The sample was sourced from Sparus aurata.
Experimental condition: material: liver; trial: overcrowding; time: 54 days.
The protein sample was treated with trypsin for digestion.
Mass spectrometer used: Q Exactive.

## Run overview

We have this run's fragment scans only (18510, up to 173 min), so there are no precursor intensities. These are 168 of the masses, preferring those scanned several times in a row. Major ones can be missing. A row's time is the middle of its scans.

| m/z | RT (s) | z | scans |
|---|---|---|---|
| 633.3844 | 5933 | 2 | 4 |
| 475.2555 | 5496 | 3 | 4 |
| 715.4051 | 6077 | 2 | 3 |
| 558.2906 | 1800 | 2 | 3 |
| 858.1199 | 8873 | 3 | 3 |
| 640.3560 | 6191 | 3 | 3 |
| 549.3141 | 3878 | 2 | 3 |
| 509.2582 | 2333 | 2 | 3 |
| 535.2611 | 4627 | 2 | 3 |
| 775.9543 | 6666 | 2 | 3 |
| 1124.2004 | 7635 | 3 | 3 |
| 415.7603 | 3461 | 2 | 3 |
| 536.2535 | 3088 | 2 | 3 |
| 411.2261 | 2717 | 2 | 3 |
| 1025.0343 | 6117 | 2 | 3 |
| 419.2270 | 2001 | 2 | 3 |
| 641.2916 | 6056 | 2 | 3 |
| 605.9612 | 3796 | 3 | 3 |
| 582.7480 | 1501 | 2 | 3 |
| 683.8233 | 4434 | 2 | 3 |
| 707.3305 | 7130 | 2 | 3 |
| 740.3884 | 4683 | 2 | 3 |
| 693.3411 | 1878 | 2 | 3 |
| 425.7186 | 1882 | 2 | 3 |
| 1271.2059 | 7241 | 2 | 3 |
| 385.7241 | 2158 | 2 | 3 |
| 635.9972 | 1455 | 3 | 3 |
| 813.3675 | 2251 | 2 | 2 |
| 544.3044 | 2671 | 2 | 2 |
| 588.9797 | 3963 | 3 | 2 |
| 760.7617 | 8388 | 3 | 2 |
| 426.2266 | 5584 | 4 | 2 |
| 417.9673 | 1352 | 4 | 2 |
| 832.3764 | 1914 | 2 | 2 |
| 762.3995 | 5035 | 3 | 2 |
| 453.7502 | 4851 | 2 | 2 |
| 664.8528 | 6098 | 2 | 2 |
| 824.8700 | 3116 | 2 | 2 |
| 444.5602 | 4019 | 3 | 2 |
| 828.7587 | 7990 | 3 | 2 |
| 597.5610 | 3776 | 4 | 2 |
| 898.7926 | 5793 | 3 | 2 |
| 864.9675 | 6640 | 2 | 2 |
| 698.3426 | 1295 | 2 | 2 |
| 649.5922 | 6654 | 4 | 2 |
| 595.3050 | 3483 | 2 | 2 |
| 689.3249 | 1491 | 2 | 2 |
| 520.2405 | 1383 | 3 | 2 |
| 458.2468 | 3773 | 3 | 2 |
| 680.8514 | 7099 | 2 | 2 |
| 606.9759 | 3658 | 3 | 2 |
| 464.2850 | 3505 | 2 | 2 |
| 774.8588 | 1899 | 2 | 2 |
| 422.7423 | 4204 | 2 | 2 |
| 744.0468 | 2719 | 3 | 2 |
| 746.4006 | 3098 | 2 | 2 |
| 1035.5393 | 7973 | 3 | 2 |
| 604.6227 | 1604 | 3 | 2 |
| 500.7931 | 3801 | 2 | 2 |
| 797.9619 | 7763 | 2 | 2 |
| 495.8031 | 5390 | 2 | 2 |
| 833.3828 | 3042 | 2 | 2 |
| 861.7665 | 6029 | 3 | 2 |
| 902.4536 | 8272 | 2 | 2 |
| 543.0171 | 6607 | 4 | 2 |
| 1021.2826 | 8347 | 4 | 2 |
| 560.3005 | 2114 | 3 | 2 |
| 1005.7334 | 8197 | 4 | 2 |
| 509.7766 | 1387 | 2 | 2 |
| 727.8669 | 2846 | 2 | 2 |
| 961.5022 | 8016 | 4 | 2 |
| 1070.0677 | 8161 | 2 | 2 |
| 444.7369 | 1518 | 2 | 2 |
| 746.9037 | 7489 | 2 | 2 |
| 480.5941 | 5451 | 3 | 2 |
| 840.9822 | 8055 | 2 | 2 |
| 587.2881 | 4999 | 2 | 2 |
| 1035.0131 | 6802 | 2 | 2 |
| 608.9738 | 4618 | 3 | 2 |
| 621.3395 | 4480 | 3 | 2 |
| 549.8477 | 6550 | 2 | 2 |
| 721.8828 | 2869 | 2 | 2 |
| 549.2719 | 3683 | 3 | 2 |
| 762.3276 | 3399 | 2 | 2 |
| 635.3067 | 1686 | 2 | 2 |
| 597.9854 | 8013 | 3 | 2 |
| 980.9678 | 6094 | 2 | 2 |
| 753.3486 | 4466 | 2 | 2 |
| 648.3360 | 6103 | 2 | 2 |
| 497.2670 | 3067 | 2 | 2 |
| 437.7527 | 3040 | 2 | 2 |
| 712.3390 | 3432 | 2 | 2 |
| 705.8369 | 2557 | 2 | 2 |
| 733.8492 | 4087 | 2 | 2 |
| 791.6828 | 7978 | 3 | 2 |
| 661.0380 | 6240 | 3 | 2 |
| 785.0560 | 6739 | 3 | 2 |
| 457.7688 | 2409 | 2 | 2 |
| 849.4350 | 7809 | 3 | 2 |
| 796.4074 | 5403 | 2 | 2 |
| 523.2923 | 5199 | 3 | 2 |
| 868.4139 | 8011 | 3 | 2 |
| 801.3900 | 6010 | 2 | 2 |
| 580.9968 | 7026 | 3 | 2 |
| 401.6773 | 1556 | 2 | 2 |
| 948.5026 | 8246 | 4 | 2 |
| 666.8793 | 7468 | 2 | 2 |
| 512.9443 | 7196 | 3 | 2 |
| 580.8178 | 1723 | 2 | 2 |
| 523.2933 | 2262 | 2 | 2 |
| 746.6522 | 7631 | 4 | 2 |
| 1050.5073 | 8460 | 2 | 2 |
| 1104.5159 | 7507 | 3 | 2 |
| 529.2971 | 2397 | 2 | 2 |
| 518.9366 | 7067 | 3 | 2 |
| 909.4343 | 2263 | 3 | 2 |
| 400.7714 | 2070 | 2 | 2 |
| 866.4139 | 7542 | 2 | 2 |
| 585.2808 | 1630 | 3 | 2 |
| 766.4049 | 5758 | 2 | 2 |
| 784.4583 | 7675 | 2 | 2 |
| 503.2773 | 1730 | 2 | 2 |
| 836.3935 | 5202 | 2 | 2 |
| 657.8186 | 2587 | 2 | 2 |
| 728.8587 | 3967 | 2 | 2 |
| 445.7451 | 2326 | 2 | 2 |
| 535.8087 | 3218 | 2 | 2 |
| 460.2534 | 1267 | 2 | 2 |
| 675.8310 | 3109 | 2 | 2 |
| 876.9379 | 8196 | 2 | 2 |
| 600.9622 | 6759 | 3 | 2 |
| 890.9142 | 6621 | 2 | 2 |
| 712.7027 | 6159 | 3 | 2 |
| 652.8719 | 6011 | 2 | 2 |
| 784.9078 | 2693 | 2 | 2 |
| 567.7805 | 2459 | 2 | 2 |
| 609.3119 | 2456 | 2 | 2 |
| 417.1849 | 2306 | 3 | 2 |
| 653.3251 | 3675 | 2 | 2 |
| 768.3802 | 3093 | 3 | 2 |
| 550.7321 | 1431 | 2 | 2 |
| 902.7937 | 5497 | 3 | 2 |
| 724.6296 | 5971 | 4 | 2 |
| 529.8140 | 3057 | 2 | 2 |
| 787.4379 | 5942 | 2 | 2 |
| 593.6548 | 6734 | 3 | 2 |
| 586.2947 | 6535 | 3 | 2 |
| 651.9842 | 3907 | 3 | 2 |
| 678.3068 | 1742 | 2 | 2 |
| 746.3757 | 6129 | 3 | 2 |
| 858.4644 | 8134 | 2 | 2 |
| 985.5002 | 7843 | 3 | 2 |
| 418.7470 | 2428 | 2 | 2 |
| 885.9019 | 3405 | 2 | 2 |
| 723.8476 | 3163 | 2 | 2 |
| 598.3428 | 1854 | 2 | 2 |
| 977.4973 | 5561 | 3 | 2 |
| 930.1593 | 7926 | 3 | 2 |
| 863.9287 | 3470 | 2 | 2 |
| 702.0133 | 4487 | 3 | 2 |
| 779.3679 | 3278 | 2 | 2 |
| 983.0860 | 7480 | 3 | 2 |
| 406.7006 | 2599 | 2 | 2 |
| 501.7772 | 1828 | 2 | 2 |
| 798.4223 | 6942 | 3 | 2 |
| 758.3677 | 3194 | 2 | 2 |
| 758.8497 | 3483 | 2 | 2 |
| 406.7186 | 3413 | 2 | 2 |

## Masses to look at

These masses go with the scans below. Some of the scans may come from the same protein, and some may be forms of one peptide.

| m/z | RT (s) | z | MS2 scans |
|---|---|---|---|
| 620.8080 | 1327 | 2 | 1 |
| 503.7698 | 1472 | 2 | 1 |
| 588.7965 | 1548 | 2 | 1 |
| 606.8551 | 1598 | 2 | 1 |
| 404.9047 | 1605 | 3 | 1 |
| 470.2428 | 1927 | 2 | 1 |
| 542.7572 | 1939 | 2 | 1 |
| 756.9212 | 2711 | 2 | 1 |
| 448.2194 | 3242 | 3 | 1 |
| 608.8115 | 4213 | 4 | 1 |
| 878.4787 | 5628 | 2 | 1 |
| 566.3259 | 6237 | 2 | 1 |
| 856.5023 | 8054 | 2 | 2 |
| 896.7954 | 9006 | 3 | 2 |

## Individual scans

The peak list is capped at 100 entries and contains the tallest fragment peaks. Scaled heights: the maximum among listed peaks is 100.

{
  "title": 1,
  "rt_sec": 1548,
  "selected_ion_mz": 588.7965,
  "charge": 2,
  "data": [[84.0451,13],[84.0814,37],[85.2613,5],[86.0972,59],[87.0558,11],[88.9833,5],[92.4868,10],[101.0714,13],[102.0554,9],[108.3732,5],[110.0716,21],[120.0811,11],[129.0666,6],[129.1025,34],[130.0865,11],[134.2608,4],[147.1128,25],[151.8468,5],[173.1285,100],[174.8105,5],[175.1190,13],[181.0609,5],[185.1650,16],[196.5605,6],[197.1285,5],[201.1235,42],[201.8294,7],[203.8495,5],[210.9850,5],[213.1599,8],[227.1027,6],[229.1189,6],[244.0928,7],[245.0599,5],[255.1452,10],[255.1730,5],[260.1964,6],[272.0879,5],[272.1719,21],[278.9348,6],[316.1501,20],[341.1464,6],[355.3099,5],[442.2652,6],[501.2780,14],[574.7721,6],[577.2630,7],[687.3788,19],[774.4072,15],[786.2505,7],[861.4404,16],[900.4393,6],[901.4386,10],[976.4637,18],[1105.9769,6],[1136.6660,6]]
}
Peptide: SLDSSVSTQPR, 0.99
Source protein: Exocyst complex component (EXOC6B, A0A671VBK1)
Matched peaks: 175.12 y1 | 272.17 y2 | 501.28 y4 | 687.38 y6 | 774.41 y7 | 861.44 y8 | 976.46 y9 | 201.12 b2 | 316.15 b3 | 255.15 y2-NH3 | 173.13 a2 | 229.12 internal LD | 84.05 imm(Q-NH3) | 86.10 imm(L/I) | 101.07 imm(Q)

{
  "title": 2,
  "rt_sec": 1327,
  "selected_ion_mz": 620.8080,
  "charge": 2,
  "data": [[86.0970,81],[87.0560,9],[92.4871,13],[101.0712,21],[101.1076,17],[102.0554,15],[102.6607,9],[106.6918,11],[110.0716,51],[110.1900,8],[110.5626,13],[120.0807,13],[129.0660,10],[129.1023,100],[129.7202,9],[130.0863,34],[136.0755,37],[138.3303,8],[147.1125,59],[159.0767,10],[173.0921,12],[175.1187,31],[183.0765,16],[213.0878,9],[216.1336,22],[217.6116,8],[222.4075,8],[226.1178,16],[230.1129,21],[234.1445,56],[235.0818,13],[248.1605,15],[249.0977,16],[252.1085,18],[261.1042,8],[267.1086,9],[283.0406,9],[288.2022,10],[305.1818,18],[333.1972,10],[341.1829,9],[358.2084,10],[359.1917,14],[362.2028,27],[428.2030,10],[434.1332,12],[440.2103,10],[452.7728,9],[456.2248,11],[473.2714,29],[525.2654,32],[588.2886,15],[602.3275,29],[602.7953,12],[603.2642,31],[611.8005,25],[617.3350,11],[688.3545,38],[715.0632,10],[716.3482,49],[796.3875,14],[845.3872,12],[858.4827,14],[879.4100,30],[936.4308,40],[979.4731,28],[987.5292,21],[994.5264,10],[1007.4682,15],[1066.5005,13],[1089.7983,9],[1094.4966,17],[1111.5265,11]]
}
Peptide: RSNMNIYGASK, 0.99
Source protein: Microsomal triglyceride transfer protein (MTTP, A0A671WSY9)
Matched peaks: 147.11 y1 | 234.14 y2 | 305.18 y3 | 362.20 y4 | 525.27 y5 | 603.26 b5 | 716.35 b6 | 879.41 b7 | 440.21 b7²⁺ | 936.43 b8 | 1007.47 b9 | 1094.50 b10 | 129.10 y1-H2O | 130.09 y1-NH3 | 216.13 y2-H2O | 979.47 y9-H2O | 1066.50 y10-H2O | 688.35 a6 | 611.80 precursor-H2O²⁺ | 101.07 internal GA-CO | 129.07 internal GA | 159.08 internal AS | 86.10 imm(L/I) | 87.06 imm(N) | 101.11 imm(K) | 136.08 imm(Y)

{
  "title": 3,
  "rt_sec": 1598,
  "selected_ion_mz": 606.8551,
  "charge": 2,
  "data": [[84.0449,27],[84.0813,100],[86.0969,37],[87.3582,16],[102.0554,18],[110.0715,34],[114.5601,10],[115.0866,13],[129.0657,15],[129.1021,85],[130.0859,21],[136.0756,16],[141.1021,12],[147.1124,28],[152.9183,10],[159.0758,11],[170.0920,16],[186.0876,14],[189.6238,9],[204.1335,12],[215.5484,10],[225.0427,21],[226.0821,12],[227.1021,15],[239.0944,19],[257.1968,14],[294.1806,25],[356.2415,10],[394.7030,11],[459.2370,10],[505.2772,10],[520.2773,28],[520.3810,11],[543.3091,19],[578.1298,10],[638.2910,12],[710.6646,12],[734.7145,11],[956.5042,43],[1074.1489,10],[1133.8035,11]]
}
Peptide: KKPEPIPEFK, 0.90
Source protein: NADPH--cytochrome P450 reductase (POR, A0A671WZZ0)
Matched peaks: 147.11 y1 | 294.18 y2 | 520.28 y4 | 956.50 y8 | 257.20 b2 | 129.10 y1-H2O | 130.09 y1-NH3 | 84.04 imm(E-H2O) | 84.08 imm(K-NH3) | 86.10 imm(L/I) | 102.06 imm(E)

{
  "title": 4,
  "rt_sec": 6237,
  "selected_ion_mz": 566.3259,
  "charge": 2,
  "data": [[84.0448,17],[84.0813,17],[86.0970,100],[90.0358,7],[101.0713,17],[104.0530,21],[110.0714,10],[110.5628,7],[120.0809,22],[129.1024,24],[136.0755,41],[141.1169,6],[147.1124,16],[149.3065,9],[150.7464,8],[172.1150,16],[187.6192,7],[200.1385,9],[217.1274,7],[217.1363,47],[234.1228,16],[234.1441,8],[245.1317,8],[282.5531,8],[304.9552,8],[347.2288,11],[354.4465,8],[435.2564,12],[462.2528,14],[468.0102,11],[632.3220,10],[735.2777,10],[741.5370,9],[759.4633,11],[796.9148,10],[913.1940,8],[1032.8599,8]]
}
Peptide: MLQALLDISK, 0.99
Source protein: Microsomal triglyceride transfer protein (MTTP, A0A671WSY9)
Matched peaks: 147.11 y1 | 234.14 y2 | 347.23 y3 | 462.25 y4 | 759.46 y7 | 245.13 b2 | 129.10 y1-H2O | 435.26 y8-H2O²⁺ | 217.14 a2 | 84.04 imm(Q-NH3) | 84.08 imm(K-NH3) | 86.10 imm(L/I) | 101.07 imm(Q) | 104.05 imm(M)

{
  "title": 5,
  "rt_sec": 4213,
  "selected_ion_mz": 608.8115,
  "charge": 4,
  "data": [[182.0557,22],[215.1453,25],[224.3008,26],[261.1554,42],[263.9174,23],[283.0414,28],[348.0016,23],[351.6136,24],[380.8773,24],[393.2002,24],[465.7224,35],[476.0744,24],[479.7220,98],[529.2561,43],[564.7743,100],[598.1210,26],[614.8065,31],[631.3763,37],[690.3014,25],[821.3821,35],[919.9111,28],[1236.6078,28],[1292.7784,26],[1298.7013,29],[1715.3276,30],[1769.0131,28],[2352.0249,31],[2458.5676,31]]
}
Peptide: IRYESGDHVAVFPTNDSALVNK, 0.90
Source protein: NADPH--cytochrome P450 reductase (POR, A0A671WZZ0)
Matched peaks: 261.16 y2 | 631.38 y6 | 821.38 b7 | 479.72 b8²⁺ | 529.26 b9²⁺ | 564.77 b10²⁺

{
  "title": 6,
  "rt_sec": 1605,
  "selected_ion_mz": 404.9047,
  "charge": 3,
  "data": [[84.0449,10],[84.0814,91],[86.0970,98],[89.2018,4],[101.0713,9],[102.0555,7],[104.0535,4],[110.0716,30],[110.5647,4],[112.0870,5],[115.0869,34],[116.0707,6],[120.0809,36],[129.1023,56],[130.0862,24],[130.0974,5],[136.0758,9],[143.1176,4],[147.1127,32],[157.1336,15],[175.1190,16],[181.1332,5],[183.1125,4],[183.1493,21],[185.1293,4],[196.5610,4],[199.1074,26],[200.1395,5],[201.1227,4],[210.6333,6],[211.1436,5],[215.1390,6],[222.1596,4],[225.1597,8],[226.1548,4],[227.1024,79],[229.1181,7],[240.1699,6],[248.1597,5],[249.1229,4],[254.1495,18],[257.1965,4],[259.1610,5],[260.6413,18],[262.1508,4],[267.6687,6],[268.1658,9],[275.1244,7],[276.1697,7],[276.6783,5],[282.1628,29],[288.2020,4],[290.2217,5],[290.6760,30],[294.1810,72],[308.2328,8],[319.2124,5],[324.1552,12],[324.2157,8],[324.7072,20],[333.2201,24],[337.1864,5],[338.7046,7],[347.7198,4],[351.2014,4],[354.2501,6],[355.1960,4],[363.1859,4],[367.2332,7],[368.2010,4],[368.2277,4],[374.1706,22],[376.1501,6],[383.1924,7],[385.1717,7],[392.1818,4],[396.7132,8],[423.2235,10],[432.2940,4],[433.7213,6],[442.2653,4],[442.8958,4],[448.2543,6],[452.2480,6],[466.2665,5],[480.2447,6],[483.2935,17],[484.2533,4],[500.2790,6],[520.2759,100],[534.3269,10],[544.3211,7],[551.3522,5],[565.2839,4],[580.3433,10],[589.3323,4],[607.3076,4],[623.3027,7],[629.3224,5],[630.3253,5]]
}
The same neutral mass as scan 3, in a different charge state and at about the same time. The peaks in common include scan 3's b2, y1, y2 and y4.
Peptide: KKPEPIPEFK, 0.99
Source protein: NADPH--cytochrome P450 reductase (POR, A0A671WZZ0)
Matched peaks: 147.11 y1 | 294.18 y2 | 423.22 y3 | 520.28 y4 | 260.64 y4²⁺ | 257.20 b2 | 129.10 b2²⁺ | 354.25 b3 | 483.29 b4 | 580.34 b5 | 290.68 b5²⁺ | 130.09 y1-NH3 | 276.17 y2-H2O | 240.17 b2-NH3 | 466.27 b4-NH3 | 282.16 b5-NH3²⁺ | 338.70 b6-NH3²⁺ | 183.15 internal PI-CO | 199.11 internal PE-CO | 211.14 internal PI | 226.15 internal KP | 227.10 internal PE | 324.16 internal PEP | 337.19 internal KPE-H2O | 355.20 internal KPE | 374.17 internal PEF | 452.25 internal KPEP | 84.04 imm(E-H2O) | 84.08 imm(K-NH3) | 86.10 imm(L/I) | 102.06 imm(E) | 120.08 imm(F)

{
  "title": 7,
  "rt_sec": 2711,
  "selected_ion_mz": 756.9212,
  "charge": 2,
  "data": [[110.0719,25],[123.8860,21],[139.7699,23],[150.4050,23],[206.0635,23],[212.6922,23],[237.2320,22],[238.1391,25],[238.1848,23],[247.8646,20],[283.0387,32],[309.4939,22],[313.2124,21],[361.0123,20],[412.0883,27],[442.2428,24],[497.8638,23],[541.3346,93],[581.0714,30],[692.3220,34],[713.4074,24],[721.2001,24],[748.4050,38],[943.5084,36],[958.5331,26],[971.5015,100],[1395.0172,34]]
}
Peptide: RVNPNVYQPPSLK via the M+1 peak, 0.45
Source protein: Protein phosphatase 1 regulatory subunit 1B (PPP1R1B, A0A671XFV1), if the peptide is right
Matched peaks: 541.33 y5 | 971.50 b8 | 943.51 a8

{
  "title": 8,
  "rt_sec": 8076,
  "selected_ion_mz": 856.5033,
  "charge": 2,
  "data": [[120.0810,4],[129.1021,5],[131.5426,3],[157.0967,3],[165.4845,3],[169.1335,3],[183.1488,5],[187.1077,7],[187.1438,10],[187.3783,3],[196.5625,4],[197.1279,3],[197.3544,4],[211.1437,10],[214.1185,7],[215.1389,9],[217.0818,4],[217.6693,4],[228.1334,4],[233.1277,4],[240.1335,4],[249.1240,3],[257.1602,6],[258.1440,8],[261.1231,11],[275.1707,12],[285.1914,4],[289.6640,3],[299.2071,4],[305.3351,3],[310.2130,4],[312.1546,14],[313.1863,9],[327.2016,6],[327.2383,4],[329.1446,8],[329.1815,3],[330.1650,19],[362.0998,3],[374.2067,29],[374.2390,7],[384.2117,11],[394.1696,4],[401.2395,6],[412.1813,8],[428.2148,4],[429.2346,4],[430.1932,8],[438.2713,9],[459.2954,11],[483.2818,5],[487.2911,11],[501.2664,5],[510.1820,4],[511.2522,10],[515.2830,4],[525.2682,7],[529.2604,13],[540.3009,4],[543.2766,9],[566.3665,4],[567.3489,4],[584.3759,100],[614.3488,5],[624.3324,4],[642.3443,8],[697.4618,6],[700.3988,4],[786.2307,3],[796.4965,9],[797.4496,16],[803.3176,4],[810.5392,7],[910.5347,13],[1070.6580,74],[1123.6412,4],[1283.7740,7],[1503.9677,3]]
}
Peptide: ITDVGGVPYLIPLVQK, 0.99
Source protein: Chromosome 11 open reading frame 54 (C11orf54, A0A671U1P1)
Matched peaks: 275.17 y2 | 374.24 y3 | 584.38 y5 | 697.46 y6 | 810.54 y7 | 1070.66 y9 | 1283.77 y12 | 215.14 b2 | 330.17 b3 | 429.23 b4 | 543.28 b6 | 642.34 b7 | 129.10 y1-H2O | 257.16 y2-H2O | 258.14 y2-NH3 | 567.35 y5-NH3 | 197.13 b2-H2O | 312.15 b3-H2O | 525.27 b6-H2O | 624.33 b7-H2O | 187.14 a2 | 401.24 a4 | 515.28 a6 | 614.35 a7 | 157.10 internal VG | 183.15 internal IP-CO | 211.14 internal IP | 214.12 internal VGG | 217.08 internal TD | 228.13 internal VQ | 233.13 internal PY-CO | 261.12 internal PY | 310.21 internal PLV | 313.19 internal VGGV | 329.14 internal DVGG | 374.21 internal PYL | 438.27 internal PLVQ | 487.29 internal PYLI

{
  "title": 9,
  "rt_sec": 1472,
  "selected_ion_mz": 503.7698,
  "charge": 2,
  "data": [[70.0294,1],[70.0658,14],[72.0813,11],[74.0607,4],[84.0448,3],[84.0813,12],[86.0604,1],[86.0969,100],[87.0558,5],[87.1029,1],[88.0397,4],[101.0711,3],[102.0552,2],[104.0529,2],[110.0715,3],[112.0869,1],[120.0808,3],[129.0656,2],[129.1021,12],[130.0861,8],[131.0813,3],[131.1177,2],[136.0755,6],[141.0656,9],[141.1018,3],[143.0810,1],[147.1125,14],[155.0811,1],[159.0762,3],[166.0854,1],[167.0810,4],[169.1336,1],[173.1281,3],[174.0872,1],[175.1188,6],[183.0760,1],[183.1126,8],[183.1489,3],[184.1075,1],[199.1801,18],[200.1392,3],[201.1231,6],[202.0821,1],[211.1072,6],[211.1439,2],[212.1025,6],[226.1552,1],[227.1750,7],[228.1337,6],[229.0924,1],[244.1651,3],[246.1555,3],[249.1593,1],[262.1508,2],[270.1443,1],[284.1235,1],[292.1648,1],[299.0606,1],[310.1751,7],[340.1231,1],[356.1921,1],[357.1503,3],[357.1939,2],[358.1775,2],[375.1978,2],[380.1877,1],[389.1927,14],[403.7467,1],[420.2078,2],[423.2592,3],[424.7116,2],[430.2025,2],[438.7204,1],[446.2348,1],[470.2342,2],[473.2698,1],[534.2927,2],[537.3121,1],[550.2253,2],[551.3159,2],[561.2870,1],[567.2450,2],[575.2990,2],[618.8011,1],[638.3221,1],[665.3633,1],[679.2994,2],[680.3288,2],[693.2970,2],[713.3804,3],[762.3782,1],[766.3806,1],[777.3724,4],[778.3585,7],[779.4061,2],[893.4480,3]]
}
Peptide: LNNNQLYK, 0.99
Source protein: Microsomal triglyceride transfer protein (MTTP, A0A671WSY9)
Matched peaks: 147.11 y1 | 310.18 y2 | 423.26 y3 | 551.32 y4 | 665.36 y5 | 779.41 y6 | 893.45 y7 | 228.13 b2 | 129.10 y1-H2O | 130.09 y1-NH3 | 292.16 y2-H2O | 534.29 y4-NH3 | 762.38 y6-NH3 | 211.11 b2-NH3 | 567.25 b5-NH3 | 680.33 b6-NH3 | 200.14 a2 | 356.19 internal NQL | 357.15 internal NNQ | 470.23 internal NNQL | 84.04 imm(Q-NH3) | 84.08 imm(K-NH3) | 86.10 imm(L/I) | 87.06 imm(N) | 101.07 imm(Q) | 136.08 imm(Y)

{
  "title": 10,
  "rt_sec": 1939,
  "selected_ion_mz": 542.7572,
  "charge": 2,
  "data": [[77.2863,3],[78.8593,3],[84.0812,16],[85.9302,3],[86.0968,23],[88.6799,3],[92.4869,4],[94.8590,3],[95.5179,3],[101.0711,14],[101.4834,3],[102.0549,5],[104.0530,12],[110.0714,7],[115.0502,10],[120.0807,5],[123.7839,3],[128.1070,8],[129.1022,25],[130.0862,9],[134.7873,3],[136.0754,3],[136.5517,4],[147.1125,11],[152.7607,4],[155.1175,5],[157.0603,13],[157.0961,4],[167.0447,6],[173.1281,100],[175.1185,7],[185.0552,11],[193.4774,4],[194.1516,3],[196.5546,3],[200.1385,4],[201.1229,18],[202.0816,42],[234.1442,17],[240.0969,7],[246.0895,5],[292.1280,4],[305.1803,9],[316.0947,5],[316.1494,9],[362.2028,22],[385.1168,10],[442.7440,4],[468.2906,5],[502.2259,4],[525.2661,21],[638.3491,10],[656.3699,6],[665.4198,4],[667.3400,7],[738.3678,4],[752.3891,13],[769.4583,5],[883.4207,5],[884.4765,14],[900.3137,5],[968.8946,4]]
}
Compared with scan 2, the neutral mass is about 156.10 Da lighter. Shared peaks include scan 2's y1, y2, y3, y4 and y5.
Peptide: SNMNIYGASK, 0.99
Source protein: Microsomal triglyceride transfer protein (MTTP, A0A671WSY9)
Matched peaks: 147.11 y1 | 234.14 y2 | 305.18 y3 | 362.20 y4 | 525.27 y5 | 638.35 y6 | 752.39 y7 | 202.08 b2 | 129.10 y1-H2O | 130.09 y1-NH3 | 185.06 b2-NH3 | 316.09 b3-NH3 | 292.13 internal YGA | 84.08 imm(K-NH3) | 86.10 imm(L/I) | 104.05 imm(M) | 136.08 imm(Y)
Probable second peptide in the scan: TVDLSTHLAK [z=2] - 201.12 b2 | 316.15 b3 | 468.29 y4 | 656.37 y6 | 769.46 y7 | 884.48 y8

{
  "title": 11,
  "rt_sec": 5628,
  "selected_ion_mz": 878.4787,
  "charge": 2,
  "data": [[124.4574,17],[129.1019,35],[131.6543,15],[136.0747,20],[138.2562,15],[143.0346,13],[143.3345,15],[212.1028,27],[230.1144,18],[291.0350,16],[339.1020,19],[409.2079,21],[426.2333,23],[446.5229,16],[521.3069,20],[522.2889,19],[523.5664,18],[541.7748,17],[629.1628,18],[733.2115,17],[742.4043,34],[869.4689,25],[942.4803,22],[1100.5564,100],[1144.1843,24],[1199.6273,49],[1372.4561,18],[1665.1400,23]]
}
Peptide: QTLTLVGTEAGPLEAAGK, 0.90
Source protein: Microsomal triglyceride transfer protein (MTTP, A0A671WSY9)
Matched peaks: 742.40 y8 | 942.48 y10 | 1100.56 y12 | 1199.63 y13 | 230.11 b2 | 129.10 y1-H2O | 541.77 y12-H2O²⁺ | 212.10 b2-H2O | 426.23 b4-H2O | 869.47 precursor-H2O²⁺

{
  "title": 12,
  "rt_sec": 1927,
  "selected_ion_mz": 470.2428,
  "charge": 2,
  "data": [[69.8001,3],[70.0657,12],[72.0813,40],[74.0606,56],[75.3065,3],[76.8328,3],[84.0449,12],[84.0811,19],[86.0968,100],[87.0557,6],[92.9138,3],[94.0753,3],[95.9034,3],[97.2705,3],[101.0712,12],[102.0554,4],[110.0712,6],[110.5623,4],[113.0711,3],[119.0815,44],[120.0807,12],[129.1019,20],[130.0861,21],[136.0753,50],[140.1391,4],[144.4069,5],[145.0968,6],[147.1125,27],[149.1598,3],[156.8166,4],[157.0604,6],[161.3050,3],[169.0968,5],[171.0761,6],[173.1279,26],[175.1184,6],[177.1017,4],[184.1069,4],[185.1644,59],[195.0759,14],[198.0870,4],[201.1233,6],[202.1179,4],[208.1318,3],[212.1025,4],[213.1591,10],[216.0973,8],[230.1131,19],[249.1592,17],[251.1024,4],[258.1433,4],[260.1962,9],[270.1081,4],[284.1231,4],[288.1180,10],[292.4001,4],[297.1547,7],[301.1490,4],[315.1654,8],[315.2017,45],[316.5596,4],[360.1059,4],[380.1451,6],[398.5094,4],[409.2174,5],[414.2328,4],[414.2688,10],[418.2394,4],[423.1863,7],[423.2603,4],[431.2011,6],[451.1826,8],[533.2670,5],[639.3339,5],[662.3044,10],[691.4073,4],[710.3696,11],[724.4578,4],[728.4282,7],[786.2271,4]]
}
Peptide: TQATDYIK, 0.98
Source protein: NADPH--cytochrome P450 reductase (POR, A0A671WZZ0)
Matched peaks: 147.11 y1 | 260.20 y2 | 423.26 y3 | 639.33 y5 | 710.37 y6 | 230.11 b2 | 301.15 b3 | 129.10 y1-H2O | 130.09 y1-NH3 | 212.10 b2-H2O | 284.12 b3-NH3 | 74.06 a1 | 202.12 a2 | 270.11 internal ATD-H2O | 288.12 internal ATD | 380.15 internal TDY | 451.18 internal ATDY | 84.04 imm(Q-NH3) | 84.08 imm(K-NH3) | 86.10 imm(L/I) | 101.07 imm(Q) | 136.08 imm(Y)

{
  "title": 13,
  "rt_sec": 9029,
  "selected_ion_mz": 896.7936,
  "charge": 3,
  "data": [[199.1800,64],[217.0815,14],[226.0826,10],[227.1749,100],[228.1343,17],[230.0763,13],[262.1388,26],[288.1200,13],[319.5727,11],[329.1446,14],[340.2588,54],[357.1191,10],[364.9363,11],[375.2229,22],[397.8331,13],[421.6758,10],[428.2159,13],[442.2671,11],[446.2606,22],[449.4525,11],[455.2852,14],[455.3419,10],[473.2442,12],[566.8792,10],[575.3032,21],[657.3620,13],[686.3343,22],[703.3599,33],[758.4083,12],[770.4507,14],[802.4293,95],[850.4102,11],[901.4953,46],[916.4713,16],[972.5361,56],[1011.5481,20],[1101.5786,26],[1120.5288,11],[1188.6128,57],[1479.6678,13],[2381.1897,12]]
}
Peptide: ILLLDMATSALDNESEAVVQEALDK, 0.99
Source protein: Bile salt export pump (ABCB11, A0A671Y7U9)
Matched peaks: 262.14 y2 | 375.22 y3 | 446.26 y4 | 575.30 y5 | 703.36 y6 | 802.43 y7 | 901.50 y8 | 972.54 y9 | 1101.58 y10 | 1188.61 y11 | 227.17 b2 | 340.26 b3 | 770.45 b7 | 686.33 y6-NH3 | 1011.55 b10-H2O | 199.18 a2 | 217.08 internal ES | 228.13 internal VQ | 230.08 internal DN | 288.12 internal SEA | 329.14 internal QEA | 428.22 internal VQEA | 455.29 internal LLLD | 473.24 internal LLDM

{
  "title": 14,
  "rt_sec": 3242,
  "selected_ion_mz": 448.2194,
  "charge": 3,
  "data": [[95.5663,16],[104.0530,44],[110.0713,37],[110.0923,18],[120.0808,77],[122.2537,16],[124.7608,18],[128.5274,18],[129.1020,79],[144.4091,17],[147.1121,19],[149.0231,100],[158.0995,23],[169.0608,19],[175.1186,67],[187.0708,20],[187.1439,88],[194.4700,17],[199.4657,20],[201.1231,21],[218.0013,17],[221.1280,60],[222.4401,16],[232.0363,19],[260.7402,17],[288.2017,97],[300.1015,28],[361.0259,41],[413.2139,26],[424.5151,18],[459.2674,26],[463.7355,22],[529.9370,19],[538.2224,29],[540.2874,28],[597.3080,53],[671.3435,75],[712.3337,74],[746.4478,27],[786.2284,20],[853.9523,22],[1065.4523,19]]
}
Peptide: EGMVTLDGHDIR, 0.99
Source protein: Bile salt export pump (ABCB11, A0A671Y7U9)
Matched peaks: 175.12 y1 | 288.20 y2 | 540.29 y4 | 597.31 y5 | 712.33 y6 | 413.21 y7²⁺ | 463.74 y8²⁺ | 187.07 b2 | 169.06 b2-H2O | 300.10 b3-H2O | 104.05 imm(M) | 110.07 imm(H)

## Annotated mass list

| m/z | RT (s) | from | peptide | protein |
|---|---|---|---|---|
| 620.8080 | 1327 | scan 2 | RSNMNIYGASK | MTTP |
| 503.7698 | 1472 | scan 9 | LNNNQLYK | MTTP |
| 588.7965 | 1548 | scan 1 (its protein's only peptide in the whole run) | SLDSSVSTQPR | EXOC6B (rests on one peptide) |
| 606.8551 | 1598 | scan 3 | KKPEPIPEFK | POR |
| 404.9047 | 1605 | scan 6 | KKPEPIPEFK | POR |
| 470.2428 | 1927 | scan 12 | TQATDYIK | POR |
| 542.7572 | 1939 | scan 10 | SNMNIYGASK | MTTP |
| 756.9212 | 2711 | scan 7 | RVNPNVYQPPSLK via the M+1 peak (only a guess) | PPP1R1B, if the peptide is right |
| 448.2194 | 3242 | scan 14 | EGMVTLDGHDIR | ABCB11 |
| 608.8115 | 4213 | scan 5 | IRYESGDHVAVFPTNDSALVNK | POR |
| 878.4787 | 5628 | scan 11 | QTLTLVGTEAGPLEAAGK | MTTP |
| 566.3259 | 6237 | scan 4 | MLQALLDISK | MTTP |
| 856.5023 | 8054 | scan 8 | ITDVGGVPYLIPLVQK | C11orf54 |
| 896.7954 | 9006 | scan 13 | ILLLDMATSALDNESEAVVQEALDK | ABCB11 |

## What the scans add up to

- Scans 2, 4, 9, 10 and 11: 5 peptides of Microsomal triglyceride transfer protein (MTTP, A0A671WSY9). These scans cover residues 34-41, 260-277, 413-422 and 651-661 of its 893 residues.
- Scans 3, 5, 6 and 12: 3 peptides of NADPH--cytochrome P450 reductase (POR, A0A671WZZ0). These scans cover residues 48-57, 315-336 and 659-666 of its 680 residues.
- Scans 13 and 14: 2 peptides of Bile salt export pump (ABCB11, A0A671Y7U9). These scans cover residues 501-512 and 604-628 of its 1353 residues.